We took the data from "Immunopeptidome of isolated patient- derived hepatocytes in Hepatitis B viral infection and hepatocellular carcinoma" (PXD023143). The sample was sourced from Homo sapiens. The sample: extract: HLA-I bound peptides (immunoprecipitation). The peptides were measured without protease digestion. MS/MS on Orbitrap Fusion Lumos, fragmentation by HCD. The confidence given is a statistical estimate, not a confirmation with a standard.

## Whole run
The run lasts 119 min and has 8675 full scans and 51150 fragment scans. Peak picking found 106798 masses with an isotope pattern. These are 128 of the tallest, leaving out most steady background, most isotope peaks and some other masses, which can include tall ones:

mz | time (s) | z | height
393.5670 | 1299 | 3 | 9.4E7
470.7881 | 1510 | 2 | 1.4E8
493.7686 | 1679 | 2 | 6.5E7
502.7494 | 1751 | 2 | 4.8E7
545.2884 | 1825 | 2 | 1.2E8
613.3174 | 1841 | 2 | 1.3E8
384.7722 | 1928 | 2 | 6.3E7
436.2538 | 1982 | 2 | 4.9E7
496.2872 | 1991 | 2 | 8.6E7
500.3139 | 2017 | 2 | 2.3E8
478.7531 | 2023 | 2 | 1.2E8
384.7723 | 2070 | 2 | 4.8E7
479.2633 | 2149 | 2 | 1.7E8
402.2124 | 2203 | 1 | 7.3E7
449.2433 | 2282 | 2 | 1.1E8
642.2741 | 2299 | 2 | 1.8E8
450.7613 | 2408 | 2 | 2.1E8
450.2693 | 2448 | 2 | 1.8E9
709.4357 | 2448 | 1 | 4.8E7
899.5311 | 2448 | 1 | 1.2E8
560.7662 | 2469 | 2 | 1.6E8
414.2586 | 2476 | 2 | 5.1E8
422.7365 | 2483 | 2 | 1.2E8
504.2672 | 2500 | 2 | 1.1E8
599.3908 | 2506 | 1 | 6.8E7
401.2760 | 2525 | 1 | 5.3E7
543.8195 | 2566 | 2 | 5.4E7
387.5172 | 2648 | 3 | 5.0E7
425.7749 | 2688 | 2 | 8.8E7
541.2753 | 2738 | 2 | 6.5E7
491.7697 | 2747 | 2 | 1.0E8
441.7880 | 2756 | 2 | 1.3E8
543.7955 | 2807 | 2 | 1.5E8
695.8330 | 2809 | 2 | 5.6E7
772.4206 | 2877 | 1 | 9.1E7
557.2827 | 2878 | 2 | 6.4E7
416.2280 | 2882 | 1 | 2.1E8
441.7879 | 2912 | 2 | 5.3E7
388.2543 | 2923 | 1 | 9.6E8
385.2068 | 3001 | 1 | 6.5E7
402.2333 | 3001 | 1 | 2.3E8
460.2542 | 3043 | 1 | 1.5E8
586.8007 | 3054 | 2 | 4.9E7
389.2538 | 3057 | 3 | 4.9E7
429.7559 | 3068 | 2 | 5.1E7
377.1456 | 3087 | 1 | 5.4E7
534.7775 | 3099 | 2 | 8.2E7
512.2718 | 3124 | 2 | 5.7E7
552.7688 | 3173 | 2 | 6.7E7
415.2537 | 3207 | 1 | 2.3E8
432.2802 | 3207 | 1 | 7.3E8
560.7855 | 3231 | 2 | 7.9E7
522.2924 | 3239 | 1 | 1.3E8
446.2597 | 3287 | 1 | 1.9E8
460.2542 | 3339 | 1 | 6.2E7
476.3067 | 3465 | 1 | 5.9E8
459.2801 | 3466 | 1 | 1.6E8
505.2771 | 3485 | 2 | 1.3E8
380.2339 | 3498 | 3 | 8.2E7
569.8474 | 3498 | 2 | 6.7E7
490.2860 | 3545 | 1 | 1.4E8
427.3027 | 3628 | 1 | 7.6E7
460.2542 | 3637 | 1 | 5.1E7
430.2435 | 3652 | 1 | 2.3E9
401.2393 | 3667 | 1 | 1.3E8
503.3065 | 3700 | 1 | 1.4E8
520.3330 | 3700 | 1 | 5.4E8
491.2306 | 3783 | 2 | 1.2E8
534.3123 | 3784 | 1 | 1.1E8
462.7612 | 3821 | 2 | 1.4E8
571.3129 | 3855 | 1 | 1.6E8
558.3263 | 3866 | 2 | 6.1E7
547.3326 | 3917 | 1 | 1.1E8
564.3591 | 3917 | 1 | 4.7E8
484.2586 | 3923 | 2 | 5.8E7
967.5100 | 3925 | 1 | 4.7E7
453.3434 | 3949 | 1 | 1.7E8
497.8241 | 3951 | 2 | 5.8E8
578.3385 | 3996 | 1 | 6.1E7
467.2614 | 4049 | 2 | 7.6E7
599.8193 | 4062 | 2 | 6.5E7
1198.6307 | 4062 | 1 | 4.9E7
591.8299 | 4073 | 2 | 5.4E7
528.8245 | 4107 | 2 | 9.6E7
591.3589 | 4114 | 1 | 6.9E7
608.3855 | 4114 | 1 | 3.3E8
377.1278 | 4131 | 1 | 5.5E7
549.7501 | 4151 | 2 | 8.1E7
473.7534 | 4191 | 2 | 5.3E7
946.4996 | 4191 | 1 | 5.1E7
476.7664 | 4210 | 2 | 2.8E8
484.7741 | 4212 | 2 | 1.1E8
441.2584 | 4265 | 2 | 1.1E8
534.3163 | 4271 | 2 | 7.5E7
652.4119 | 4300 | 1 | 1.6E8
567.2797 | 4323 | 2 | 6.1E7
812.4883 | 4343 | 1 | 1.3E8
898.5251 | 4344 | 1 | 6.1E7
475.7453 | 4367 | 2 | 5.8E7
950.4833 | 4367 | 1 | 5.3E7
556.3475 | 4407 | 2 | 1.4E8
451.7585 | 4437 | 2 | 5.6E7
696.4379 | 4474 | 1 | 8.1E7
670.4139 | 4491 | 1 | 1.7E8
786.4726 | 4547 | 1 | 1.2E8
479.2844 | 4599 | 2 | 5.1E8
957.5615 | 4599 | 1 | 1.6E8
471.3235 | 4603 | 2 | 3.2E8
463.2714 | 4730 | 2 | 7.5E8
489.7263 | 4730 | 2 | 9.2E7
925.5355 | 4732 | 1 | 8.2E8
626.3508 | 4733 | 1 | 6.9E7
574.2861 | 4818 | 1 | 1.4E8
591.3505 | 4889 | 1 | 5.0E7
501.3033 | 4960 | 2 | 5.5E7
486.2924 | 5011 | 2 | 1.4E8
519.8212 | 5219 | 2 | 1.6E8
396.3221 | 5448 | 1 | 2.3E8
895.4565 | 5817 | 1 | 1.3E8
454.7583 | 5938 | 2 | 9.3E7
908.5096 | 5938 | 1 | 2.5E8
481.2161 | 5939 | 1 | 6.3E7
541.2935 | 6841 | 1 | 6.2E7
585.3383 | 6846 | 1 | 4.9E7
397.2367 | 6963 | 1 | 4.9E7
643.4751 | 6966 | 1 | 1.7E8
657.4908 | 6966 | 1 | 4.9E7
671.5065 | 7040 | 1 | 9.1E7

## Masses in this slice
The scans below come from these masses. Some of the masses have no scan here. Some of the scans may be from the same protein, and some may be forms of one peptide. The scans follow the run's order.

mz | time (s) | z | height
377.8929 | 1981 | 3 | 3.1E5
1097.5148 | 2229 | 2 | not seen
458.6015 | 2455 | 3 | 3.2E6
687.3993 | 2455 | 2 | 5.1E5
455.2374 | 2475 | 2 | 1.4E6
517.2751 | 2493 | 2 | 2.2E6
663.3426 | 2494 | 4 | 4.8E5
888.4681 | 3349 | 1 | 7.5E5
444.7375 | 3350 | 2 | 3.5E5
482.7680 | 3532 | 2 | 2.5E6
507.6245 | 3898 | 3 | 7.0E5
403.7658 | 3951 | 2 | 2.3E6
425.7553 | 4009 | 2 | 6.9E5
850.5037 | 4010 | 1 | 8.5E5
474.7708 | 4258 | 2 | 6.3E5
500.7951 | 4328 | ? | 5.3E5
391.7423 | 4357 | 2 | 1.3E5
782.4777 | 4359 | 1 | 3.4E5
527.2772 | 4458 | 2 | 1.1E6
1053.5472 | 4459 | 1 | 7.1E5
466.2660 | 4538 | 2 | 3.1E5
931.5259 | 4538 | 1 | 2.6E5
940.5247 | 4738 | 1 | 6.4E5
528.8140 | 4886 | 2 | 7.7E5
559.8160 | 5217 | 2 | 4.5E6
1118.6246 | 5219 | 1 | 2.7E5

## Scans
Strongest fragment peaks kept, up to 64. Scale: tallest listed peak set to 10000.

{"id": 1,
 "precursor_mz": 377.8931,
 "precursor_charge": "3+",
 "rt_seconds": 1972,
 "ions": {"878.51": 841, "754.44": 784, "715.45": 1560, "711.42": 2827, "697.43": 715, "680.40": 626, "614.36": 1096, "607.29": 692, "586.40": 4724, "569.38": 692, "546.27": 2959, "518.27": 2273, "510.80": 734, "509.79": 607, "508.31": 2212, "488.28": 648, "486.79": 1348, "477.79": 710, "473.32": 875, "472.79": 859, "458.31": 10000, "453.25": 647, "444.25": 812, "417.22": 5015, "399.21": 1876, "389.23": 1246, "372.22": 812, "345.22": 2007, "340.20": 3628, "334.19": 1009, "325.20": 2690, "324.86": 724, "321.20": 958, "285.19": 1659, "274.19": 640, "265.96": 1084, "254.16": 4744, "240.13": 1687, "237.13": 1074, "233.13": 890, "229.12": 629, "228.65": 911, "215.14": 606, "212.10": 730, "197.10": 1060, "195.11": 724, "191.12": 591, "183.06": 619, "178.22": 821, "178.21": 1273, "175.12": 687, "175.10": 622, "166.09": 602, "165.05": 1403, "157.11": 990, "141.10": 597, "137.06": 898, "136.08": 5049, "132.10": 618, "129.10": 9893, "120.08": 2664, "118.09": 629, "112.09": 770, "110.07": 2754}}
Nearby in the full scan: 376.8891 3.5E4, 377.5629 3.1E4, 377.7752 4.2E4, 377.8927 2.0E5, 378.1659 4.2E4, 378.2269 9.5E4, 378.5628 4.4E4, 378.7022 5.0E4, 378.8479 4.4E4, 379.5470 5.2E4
Peptide call: RPYEKGRLI
ID confidence: very strong
Fragment assignments: 458.31 is y4, 136.08 is imm(Y), 417.22 is b3, 254.16 is b2, 586.40 is y5, 546.27 is b4, 518.27 is a4, 399.21 is b3-H2O, 285.19 is y5-NH3^2+, 715.45 is y6, 389.23 is a3, 237.13 is b2-NH3, 878.51 is y7, 372.22 is precursor-NH3^3+, 444.25 is b7^2+, 112.09 is imm(R-NH3), 697.43 is y6-H2O, 569.38 is y5-NH3, 488.28 is y8^2+, 132.10 is y1

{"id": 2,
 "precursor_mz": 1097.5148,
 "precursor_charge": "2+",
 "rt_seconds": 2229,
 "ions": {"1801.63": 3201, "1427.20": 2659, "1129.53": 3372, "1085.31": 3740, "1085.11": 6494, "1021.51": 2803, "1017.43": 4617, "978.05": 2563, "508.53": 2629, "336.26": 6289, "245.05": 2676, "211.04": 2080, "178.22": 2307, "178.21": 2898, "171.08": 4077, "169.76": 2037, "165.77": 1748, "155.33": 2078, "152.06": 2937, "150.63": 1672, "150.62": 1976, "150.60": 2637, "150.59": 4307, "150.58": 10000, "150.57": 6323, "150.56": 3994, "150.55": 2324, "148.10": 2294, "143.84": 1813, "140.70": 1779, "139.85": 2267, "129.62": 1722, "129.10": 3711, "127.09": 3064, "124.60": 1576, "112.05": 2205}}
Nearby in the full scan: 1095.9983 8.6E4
Peptide call: unidentified

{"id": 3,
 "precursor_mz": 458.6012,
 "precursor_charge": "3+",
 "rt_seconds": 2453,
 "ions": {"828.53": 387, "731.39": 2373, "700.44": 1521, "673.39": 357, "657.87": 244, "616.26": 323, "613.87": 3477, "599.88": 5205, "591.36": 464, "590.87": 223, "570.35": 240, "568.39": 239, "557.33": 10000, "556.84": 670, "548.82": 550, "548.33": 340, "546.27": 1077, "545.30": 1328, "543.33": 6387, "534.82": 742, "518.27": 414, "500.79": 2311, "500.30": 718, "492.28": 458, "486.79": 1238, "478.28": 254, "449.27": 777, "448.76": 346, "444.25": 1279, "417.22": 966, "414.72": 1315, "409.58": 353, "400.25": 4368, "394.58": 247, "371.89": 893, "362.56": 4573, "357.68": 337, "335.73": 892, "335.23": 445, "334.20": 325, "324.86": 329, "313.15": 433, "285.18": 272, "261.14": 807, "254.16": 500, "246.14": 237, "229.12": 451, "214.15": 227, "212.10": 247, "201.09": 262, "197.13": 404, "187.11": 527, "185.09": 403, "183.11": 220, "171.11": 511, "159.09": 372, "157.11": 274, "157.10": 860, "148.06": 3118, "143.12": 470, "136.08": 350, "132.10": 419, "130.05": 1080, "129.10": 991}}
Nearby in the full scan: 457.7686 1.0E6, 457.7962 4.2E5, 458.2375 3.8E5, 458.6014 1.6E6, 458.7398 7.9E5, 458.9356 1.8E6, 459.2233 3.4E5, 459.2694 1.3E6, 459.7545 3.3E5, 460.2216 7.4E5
Compared with scan 1, this peptide measures about 242.12 Da heavier. The peaks in common include scan 1's b2, b3, b4 and b7^2+. Moved by the same mass: scan 1's y4 to 700.44 (y6 here), y5 to 828.53 (y7 here).
Peptide call: RPYEKGRLIIE
ID confidence: very strong
Fragment assignments: 557.33 is b9^2+, 613.87 is b10^2+, 148.06 is y1, 731.39 is b6, 500.79 is b8^2+, 700.44 is y6, 444.25 is b7^2+, 130.05 is y1-H2O, 546.27 is b4, 417.22 is b3, 261.14 is y2, 548.82 is b9-NH3^2+, 254.16 is b2, 492.28 is b8-NH3^2+, 518.27 is a4, 828.53 is y7, 136.08 is imm(Y), 548.33 is b9-H2O^2+, 357.68 is b6-NH3^2+

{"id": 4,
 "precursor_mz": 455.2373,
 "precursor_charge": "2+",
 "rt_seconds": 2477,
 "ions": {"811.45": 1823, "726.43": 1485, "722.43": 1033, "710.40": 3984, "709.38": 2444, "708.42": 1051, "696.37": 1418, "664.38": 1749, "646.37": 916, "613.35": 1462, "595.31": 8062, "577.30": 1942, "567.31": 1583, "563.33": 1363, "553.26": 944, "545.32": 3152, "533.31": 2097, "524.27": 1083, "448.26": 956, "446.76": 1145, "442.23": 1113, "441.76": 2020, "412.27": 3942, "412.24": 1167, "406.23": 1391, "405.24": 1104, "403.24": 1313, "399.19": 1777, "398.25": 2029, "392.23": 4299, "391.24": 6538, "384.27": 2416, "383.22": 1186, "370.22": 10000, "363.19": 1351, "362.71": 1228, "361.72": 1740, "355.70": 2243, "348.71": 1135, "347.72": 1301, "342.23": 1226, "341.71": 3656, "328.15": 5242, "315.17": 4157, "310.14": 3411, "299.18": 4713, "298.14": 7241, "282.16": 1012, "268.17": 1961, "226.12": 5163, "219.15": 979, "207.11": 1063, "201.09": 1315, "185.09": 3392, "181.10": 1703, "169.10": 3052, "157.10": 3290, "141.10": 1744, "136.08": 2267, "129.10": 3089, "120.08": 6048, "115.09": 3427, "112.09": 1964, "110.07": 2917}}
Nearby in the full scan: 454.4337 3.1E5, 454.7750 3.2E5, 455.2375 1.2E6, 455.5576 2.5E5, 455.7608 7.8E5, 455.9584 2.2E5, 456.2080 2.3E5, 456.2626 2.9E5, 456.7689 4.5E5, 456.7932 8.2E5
Peptide call: APVPTEPQA
ID confidence: strong
Fragment assignments: 595.31 is b6, 298.14 is y3-NH3, 315.17 is y3, 169.10 is b2, 268.17 is b3, 577.30 is b6-H2O, 141.10 is a2, 567.31 is a6, 201.09 is y2-NH3, 448.26 is b5-H2O

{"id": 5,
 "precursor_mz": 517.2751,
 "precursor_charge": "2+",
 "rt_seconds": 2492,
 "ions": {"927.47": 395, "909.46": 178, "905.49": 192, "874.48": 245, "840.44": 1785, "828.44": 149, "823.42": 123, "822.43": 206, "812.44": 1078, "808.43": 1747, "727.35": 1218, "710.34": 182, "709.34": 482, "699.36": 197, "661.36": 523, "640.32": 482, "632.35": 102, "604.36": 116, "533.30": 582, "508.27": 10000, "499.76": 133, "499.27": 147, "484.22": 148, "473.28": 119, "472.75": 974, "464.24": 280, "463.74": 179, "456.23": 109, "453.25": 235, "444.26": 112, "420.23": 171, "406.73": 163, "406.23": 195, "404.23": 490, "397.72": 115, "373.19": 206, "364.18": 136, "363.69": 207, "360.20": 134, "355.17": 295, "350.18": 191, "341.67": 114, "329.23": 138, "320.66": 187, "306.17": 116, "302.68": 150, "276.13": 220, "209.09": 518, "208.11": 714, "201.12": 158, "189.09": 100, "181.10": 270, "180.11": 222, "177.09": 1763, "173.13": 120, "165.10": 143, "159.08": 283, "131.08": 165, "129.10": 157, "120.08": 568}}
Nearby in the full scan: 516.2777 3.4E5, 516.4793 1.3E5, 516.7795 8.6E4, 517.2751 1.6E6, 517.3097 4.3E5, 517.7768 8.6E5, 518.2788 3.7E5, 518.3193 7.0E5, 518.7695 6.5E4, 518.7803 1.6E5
Peptide call: QPFQRSISA
ID confidence: very strong
Fragment assignments: 508.27 is precursor-H2O^2+, 840.44 is b7-NH3, 177.09 is y2, 808.43 is y7, 727.35 is b6-NH3, 472.75 is b8^2+, 208.11 is b2-H2O, 533.30 is y5, 120.08 is imm(F), 661.36 is y6, 209.09 is b2-NH3, 640.32 is b5-NH3, 927.47 is b8-NH3, 355.17 is b3-H2O, 159.08 is y2-H2O, 464.24 is b8-NH3^2+, 453.25 is y8^2+, 276.13 is internal-FQ, 363.69 is b6-H2O^2+, 373.19 is b3, 905.49 is y8, 320.66 is b5-NH3^2+, 463.74 is b8-H2O^2+, 420.23 is b7-H2O^2+, 201.12 is internal-SI, 484.22 is b4-NH3, 364.18 is b6-NH3^2+, 173.13 is internal-SI-CO, 444.26 is internal-RSIS

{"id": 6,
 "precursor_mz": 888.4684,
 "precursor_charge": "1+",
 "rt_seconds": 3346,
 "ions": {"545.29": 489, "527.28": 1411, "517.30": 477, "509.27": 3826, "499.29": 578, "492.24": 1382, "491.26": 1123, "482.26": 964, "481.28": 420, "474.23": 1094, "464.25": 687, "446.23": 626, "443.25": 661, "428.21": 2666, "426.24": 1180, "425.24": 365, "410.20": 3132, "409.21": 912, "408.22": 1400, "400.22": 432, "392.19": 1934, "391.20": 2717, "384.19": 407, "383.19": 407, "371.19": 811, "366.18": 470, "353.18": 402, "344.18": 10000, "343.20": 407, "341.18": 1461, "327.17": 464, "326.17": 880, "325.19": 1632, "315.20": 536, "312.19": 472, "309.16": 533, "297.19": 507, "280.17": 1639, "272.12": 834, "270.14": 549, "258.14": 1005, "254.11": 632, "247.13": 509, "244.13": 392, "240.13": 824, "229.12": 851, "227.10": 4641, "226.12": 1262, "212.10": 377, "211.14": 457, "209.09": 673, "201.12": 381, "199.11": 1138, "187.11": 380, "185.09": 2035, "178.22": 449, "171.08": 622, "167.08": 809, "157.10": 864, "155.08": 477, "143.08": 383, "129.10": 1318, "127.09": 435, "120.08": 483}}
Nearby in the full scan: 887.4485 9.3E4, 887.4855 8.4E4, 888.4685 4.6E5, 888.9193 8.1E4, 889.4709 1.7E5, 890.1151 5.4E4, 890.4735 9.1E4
Peptide call: GVTTSVPEV
ID confidence: very strong
Fragment assignments: 344.18 is y3, 428.21 is b5-H2O, 341.18 is b4-H2O, 527.28 is b6-H2O, 129.10 is a2, 258.14 is b3, 326.17 is y3-H2O, 157.10 is b2, 229.12 is y2-H2O, 443.25 is y4, 446.23 is b5, 247.13 is y2, 545.29 is b6, 517.30 is a6, 425.24 is y4-H2O

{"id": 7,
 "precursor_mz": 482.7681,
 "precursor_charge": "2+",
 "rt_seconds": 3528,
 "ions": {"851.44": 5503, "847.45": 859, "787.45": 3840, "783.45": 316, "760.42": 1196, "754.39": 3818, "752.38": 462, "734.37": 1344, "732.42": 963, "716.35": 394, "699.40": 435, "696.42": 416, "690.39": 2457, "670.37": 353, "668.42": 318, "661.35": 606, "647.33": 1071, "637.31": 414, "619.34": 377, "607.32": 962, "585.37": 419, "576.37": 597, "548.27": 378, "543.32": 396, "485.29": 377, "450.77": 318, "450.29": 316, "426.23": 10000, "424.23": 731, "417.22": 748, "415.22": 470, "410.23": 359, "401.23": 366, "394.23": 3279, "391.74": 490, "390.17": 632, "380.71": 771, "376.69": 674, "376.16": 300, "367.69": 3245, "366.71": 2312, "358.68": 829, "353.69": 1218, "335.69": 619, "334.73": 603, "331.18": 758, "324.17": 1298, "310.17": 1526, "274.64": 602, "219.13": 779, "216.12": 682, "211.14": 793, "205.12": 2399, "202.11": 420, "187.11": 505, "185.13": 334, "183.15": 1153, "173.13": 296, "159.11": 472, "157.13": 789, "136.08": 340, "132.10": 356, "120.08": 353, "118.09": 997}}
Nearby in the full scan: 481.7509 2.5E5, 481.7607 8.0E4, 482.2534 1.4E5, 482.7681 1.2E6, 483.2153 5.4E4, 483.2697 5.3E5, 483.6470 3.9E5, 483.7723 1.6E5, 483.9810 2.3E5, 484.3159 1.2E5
Peptide call: LPFRM[+15.9949]VSV
ID confidence: very strong
Fragment assignments: 426.23 is y7^2+, 851.44 is y7, 787.45 is y7-CH4SO, 754.39 is y6, 394.23 is y7-CH4SO^2+, 690.39 is y6-CH4SO, 205.12 is y2, 734.37 is internal-PFRM[+15.9949]VS, 760.42 is b6, 183.15 is a2, 647.33 is internal-PFRM[+15.9949]V, 118.09 is y1, 732.42 is a6, 607.32 is y5, 847.45 is b7, 211.14 is b2, 380.71 is b6^2+, 331.18 is b5^2+, 417.22 is y7-H2O^2+, 424.23 is b7^2+, 661.35 is b5, 187.11 is y2-H2O, 415.22 is b7-H2O^2+, 696.42 is b6-CH4SO, 543.32 is y5-CH4SO, 548.27 is internal-PFRM[+15.9949], 401.23 is internal-PFR, 120.08 is imm(F), 450.77 is precursor-CH4SO^2+, 783.45 is b7-CH4SO

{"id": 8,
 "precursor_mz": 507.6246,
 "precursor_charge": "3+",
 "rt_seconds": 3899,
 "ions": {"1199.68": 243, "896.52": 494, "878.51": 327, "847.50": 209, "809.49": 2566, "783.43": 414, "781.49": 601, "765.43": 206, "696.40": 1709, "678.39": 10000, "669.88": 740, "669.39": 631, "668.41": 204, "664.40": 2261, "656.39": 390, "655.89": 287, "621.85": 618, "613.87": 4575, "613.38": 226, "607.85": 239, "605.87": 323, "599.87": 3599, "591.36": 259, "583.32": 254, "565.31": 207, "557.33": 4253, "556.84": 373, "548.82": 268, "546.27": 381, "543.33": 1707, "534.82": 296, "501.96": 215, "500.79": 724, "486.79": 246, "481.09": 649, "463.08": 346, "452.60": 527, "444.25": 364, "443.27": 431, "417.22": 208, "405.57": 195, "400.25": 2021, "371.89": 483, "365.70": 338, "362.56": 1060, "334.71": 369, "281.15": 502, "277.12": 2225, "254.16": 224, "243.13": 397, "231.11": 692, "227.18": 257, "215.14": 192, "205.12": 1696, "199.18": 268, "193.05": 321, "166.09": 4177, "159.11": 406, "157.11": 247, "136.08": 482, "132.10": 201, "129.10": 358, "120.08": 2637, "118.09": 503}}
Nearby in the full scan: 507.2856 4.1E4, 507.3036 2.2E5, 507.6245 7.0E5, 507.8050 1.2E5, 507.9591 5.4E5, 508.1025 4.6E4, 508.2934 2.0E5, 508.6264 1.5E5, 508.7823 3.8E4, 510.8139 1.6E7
Against scan 3, this peptide measures about 147.07 Da heavier. The peaks in common include that scan's b2, b3, b4, b7^2+, b8^2+, b9^2+ and b10^2+. Shifted by that mass: that scan's y6 to 847.50 (y7 here).
Peptide call: RPYEKGRLIIEF
ID confidence: very strong
Fragment assignments: 678.39 is b11^2+, 613.87 is b10^2+, 557.33 is b9^2+, 166.09 is y1, 120.08 is imm(F), 277.12 is y2-H2O, 669.88 is b11-NH3^2+, 500.79 is b8^2+, 669.39 is b11-H2O^2+, 136.08 is imm(Y), 243.13 is internal-IE, 546.27 is b4, 444.25 is b7^2+, 199.18 is internal-LI-CO, 548.82 is b9-NH3^2+, 227.18 is internal-LI, 254.16 is b2, 847.50 is y7, 417.22 is b3, 215.14 is internal-IE-CO

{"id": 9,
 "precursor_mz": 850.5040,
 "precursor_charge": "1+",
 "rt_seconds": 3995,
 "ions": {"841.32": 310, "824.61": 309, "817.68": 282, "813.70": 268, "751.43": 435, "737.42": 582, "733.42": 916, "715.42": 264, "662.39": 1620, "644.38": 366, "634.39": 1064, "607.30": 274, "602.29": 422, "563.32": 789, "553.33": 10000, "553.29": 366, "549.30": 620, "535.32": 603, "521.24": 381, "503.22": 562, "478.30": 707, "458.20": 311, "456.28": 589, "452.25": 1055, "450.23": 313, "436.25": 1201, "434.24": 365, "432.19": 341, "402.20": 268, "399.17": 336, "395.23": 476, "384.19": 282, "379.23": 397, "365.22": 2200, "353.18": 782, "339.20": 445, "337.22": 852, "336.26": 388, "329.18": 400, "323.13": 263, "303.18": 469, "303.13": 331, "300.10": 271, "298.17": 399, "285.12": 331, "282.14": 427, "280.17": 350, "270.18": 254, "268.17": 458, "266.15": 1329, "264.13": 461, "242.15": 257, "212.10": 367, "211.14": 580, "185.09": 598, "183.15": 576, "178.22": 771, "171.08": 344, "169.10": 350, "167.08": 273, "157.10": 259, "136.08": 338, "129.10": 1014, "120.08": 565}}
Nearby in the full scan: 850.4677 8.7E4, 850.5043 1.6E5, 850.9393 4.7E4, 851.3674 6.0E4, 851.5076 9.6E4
Peptide call: LPSPPAVAV
ID confidence: very strong
Fragment assignments: 553.33 is y6, 365.22 is internal-PPAV, 662.39 is b7, 266.15 is internal-PPA, 436.25 is internal-PPAVA, 634.39 is a7, 733.42 is b8, 563.32 is b6, 353.18 is internal-SPPA, 549.30 is internal-PSPPAV, 535.32 is a6, 456.28 is y5, 737.42 is y8, 211.14 is b2, 183.15 is a2, 395.23 is b4, 264.13 is internal-PSP-H2O, 268.17 is internal-PAV, 339.20 is internal-PAVA, 282.14 is internal-PSP, 298.17 is b3, 644.38 is b7-H2O, 450.23 is internal-PSPPA, 242.15 is internal-AVA, 270.18 is a3

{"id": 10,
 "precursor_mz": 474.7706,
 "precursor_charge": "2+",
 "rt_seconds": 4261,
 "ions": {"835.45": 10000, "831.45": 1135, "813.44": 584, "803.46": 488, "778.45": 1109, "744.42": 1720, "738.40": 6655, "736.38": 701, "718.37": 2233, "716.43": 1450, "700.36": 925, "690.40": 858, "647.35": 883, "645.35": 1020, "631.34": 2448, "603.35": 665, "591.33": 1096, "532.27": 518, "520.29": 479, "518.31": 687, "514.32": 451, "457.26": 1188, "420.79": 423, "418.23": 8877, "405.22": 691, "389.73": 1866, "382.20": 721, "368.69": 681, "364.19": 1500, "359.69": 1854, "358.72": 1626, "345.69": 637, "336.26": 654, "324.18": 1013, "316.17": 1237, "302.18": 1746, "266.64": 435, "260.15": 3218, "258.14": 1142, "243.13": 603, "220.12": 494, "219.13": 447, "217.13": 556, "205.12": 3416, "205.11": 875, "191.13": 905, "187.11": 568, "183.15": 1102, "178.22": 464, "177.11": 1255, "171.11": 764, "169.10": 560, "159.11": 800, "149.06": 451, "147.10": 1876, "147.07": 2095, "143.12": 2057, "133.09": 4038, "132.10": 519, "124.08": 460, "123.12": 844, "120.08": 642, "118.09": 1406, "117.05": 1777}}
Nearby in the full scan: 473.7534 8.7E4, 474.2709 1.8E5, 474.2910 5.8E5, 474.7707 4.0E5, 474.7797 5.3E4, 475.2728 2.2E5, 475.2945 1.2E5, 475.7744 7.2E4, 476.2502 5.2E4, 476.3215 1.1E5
Against scan 7, the neutral mass is about 16.00 Da lighter. The peaks in common include that scan's y1 and y2. Moved by the same mass: scan 7's b5 to 645.35, b6 to 744.42, b7 to 831.45, y5 to 591.33, y6 to 738.40.
Peptide call: LPFRMVSV
ID confidence: very strong
Fragment assignments: 835.45 is y7, 418.23 is y7^2+, 738.40 is y6, 205.12 is y2, 631.34 is internal-PFRMV, 718.37 is internal-PFRMVS, 744.42 is b6, 716.43 is a6, 118.09 is y1, 831.45 is b7, 183.15 is a2, 591.33 is y5, 645.35 is b5, 120.08 is imm(F), 813.44 is b7-H2O, 187.11 is y2-H2O, 532.27 is internal-PFRM, 803.46 is a7, 514.32 is b4

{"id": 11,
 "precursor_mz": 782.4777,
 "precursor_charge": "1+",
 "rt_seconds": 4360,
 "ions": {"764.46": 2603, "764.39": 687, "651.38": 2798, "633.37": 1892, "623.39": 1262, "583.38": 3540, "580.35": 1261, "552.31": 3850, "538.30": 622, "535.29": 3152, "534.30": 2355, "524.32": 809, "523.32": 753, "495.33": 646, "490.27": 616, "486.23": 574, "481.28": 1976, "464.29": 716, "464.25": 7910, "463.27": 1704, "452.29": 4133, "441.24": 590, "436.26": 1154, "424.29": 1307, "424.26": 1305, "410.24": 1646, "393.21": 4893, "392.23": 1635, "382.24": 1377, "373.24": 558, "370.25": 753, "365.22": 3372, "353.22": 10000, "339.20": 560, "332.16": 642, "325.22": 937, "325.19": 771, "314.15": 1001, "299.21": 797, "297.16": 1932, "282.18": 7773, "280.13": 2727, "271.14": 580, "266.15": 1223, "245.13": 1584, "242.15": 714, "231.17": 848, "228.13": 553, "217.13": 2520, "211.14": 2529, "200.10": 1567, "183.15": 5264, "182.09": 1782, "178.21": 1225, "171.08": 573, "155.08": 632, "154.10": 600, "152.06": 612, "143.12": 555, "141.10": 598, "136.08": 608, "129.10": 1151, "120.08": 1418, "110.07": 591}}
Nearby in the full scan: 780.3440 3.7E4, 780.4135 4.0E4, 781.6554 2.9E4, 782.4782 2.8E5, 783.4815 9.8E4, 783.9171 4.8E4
Peptide call: QAPIAAVL
ID confidence: strong
Fragment assignments: 353.22 is internal-APIA, 464.25 is b5-NH3, 282.18 is internal-API, 393.21 is b4-NH3, 452.29 is internal-PIAAV, 552.31 is b6, 583.38 is y6, 535.29 is b6-NH3, 651.38 is b7, 764.46 is precursor-H2O, 534.30 is b6-H2O, 481.28 is b5, 297.16 is b3, 633.37 is b7-H2O, 463.27 is b5-H2O, 410.24 is b4, 392.23 is b4-H2O, 200.10 is b2, 382.24 is a4, 623.39 is a7, 231.17 is y2, 524.32 is a6, 242.15 is internal-AAV, 373.24 is y4

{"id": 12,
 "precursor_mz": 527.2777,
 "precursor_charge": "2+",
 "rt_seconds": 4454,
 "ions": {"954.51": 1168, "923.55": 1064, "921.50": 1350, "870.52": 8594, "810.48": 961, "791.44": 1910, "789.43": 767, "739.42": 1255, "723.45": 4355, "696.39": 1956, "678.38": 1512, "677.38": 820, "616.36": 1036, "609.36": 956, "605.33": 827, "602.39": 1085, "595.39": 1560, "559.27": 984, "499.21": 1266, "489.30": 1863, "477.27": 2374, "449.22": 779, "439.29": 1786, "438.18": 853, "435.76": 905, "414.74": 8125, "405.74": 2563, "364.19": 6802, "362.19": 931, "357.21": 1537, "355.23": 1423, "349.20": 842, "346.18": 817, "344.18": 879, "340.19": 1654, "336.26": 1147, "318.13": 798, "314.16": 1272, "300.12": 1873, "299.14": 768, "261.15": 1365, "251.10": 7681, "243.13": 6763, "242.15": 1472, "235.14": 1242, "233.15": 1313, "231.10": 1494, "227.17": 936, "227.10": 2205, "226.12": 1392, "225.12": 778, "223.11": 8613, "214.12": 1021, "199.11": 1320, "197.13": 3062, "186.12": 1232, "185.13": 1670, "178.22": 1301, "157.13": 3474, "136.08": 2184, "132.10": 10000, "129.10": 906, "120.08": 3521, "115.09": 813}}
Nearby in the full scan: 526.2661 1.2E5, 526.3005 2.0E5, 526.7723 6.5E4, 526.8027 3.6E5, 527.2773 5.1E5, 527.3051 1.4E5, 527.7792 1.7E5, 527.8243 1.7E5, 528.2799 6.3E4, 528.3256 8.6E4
Peptide call: SYLLQSTEL
ID confidence: very strong
Fragment assignments: 132.10 is y1, 223.11 is a2, 251.10 is b2, 364.19 is b3, 243.13 is y2-H2O, 477.27 is b4, 136.08 is imm(Y), 300.12 is internal-STE-H2O, 355.23 is internal-LLQ, 261.15 is y2, 559.27 is y5-H2O, 362.19 is y3, 344.18 is y3-H2O, 605.33 is b5, 346.18 is b3-H2O, 318.13 is internal-STE, 449.22 is y4
Looks chimeric with: ALFQRPPLI (2+, m/z 527.82): 185.13 is b2, 439.29 is y4, 595.39 is y5, 616.36 is b5, 723.45 is y6, 870.52 is y7, 923.55 is b8

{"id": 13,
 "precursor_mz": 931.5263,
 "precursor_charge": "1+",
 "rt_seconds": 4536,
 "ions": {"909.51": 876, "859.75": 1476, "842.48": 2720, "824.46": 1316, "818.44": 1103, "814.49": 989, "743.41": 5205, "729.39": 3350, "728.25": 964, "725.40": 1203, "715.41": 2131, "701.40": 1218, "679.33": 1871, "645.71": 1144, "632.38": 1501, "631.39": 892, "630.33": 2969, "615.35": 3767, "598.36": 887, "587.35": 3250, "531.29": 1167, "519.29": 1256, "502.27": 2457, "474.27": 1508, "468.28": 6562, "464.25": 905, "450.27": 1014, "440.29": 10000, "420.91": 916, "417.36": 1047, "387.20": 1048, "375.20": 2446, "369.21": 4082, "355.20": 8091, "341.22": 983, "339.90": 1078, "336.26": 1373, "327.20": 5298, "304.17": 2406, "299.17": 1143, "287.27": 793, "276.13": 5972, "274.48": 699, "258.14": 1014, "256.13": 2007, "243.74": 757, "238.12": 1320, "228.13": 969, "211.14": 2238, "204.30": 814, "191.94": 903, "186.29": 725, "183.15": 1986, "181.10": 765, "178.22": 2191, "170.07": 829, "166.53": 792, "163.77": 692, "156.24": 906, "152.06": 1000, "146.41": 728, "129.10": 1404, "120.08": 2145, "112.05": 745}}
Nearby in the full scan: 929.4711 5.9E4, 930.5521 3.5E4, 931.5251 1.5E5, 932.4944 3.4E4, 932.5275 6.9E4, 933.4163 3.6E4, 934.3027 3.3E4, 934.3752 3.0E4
Peptide call: LPTGVFQVA
ID confidence: very strong
Fragment assignments: 440.29 is a5, 355.20 is internal-PTGV, 468.28 is b5, 743.41 is b7, 369.21 is b4, 615.35 is b6, 587.35 is a6, 630.33 is internal-PTGVFQ, 842.48 is b8, 502.27 is internal-PTGVF, 375.20 is internal-VFQ, 304.17 is internal-GVF, 211.14 is b2, 120.08 is imm(F), 715.41 is a7, 256.13 is internal-PTG, 183.15 is a2, 474.27 is internal-VFQV, 238.12 is internal-PTG-H2O, 824.46 is b8-H2O, 725.40 is b7-H2O, 299.17 is y3-H2O, 818.44 is y8, 258.14 is internal-TGV, 450.27 is b5-H2O, 341.22 is a4, 464.25 is y4

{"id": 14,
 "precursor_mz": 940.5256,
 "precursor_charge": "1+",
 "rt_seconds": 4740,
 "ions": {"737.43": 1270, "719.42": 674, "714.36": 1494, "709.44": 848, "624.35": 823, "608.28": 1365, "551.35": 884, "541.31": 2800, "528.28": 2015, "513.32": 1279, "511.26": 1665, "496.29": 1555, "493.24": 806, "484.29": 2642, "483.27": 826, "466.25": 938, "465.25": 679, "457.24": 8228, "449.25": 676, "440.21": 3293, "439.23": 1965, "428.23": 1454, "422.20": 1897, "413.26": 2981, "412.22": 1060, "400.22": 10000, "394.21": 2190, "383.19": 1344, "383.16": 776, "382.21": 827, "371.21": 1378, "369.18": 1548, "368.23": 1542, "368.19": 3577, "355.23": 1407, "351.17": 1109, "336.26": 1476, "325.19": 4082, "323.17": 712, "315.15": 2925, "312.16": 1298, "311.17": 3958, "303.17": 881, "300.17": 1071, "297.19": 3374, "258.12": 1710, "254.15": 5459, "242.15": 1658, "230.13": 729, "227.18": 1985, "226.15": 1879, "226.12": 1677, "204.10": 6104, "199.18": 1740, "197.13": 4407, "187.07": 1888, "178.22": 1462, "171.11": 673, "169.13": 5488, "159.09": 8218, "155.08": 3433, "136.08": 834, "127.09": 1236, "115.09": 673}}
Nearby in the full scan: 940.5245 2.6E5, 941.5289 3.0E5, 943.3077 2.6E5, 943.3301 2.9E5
Peptide call: LLWAGPVNA
ID confidence: very strong
Fragment assignments: 400.22 is y4, 457.24 is y5, 159.09 is imm(W), 204.10 is y2, 254.15 is internal-GPV, 325.19 is internal-AGPV, 311.17 is internal-PVN, 368.19 is internal-GPVN, 440.21 is y5-NH3, 413.26 is b3, 315.15 is internal-WAG, 541.31 is b5, 484.29 is b4, 528.28 is y6, 227.18 is b2, 199.18 is a2, 226.12 is internal-AGP, 714.36 is y7, 428.23 is internal-LWAG, 371.21 is internal-LWA, 383.19 is y4-NH3, 513.32 is a5, 737.43 is b7, 303.17 is y3, 709.44 is a7, 382.21 is y4-H2O, 719.42 is b7-H2O

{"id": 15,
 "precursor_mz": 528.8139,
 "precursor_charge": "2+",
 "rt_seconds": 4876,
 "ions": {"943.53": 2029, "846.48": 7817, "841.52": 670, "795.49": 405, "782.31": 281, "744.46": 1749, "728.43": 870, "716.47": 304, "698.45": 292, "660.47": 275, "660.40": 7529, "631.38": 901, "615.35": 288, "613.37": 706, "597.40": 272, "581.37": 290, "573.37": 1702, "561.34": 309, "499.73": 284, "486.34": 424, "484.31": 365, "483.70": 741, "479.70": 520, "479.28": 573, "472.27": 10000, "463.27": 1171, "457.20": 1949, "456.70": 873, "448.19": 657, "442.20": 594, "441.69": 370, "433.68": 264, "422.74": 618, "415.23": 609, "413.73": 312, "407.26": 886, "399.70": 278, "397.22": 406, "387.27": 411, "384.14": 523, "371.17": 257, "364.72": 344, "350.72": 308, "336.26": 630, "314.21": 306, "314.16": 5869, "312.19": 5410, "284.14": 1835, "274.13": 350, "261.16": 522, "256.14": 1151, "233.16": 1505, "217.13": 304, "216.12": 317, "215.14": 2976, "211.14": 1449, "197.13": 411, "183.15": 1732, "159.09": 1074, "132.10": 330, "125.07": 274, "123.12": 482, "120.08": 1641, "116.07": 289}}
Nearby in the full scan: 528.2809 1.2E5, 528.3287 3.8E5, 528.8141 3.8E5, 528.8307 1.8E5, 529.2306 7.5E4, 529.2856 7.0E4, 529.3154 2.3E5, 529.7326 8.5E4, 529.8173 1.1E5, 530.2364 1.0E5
Peptide call: LPWSSVLRV
ID confidence: very strong
Fragment assignments: 472.27 is y8^2+, 846.48 is y7, 660.40 is y6, 943.53 is y8, 284.14 is internal-PW, 183.15 is a2, 573.37 is y5, 211.14 is b2, 463.27 is y8-H2O^2+, 256.14 is internal-PW-CO, 159.09 is imm(W), 415.23 is y7-NH3^2+, 486.34 is y4, 387.27 is y3, 397.22 is b3, 371.17 is internal-PWS

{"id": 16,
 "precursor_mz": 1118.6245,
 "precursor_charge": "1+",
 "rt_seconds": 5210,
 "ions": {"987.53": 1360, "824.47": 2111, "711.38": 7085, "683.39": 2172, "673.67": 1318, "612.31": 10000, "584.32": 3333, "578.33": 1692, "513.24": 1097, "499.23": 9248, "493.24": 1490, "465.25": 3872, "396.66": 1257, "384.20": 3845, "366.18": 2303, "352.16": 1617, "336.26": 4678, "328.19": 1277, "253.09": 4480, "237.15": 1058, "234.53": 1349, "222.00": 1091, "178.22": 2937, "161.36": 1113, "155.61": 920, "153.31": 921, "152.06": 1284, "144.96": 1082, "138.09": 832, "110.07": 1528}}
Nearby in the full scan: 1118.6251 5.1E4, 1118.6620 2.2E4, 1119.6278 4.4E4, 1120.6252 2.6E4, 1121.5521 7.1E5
Peptide call: FVHDLVLYL
ID confidence: very strong
Fragment assignments: 612.31 is b5, 499.23 is b4, 711.38 is b6, 253.09 is internal-HD, 465.25 is internal-VHDL, 384.20 is b3, 584.32 is a5, 366.18 is internal-HDL, 683.39 is a6, 824.47 is b7, 352.16 is internal-VHD, 110.07 is imm(H), 987.53 is b8, 328.19 is internal-DLV

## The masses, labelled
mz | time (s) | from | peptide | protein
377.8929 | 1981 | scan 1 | RPYEKGRLI | DNAJA1
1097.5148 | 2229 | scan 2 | unknown | -
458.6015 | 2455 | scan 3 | RPYEKGRLIIE | DNAJA1
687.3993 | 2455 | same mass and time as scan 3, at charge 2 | RPYEKGRLIIE | DNAJA1
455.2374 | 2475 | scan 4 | APVPTEPQA | AP1G2
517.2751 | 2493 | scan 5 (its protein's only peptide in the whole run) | QPFQRSISA | NELFE (rests on one peptide)
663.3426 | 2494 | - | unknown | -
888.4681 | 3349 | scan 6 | GVTTSVPEV | RIN3
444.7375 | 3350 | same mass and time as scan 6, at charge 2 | GVTTSVPEV | RIN3
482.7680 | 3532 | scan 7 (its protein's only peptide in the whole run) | LPFRM[+15.9949]VSV | FPR3 (rests on one peptide)
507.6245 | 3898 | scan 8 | RPYEKGRLIIEF | DNAJA1
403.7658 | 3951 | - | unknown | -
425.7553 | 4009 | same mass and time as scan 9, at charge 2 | LPSPPAVAV | C15orf39
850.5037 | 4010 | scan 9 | LPSPPAVAV | C15orf39
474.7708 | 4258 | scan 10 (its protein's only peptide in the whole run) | LPFRMVSV | FPR3 (rests on one peptide)
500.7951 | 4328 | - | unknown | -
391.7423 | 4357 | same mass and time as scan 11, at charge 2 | QAPIAAVL | TBC1D10A
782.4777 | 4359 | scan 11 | QAPIAAVL | TBC1D10A
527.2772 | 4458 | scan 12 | SYLLQSTEL | RIN3
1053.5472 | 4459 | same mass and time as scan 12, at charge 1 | SYLLQSTEL | RIN3
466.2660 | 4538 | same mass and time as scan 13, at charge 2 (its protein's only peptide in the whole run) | LPTGVFQVA | PHF11 (rests on one peptide)
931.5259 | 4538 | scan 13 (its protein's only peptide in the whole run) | LPTGVFQVA | PHF11 (rests on one peptide)
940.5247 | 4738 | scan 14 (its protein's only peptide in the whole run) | LLWAGPVNA | TRBV6-2 (or a close relative) (rests on one peptide)
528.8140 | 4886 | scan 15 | LPWSSVLRV | TBC1D10A
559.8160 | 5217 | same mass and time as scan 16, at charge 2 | FVHDLVLYL | CLTC (or a close relative)
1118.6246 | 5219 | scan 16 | FVHDLVLYL | CLTC (or a close relative)

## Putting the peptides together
- Scans 1, 3 and 8: 3 peptides of DnaJ homolog subfamily A member 1 (DNAJA1, P31689). These scans cover residues 313-324 of its 397 residues.
- Scans 6 and 12: 2 peptides of Ras and Rab interactor 3 (RIN3, Q8TB24). These scans cover residues 653-661 and 728-736 of its 985 residues.
- Scans 11 and 15: 2 peptides of TBC1 domain family member 10A (TBC1D10A, Q9BXI6). These scans cover residues 199-206 and 283-291 of its 508 residues.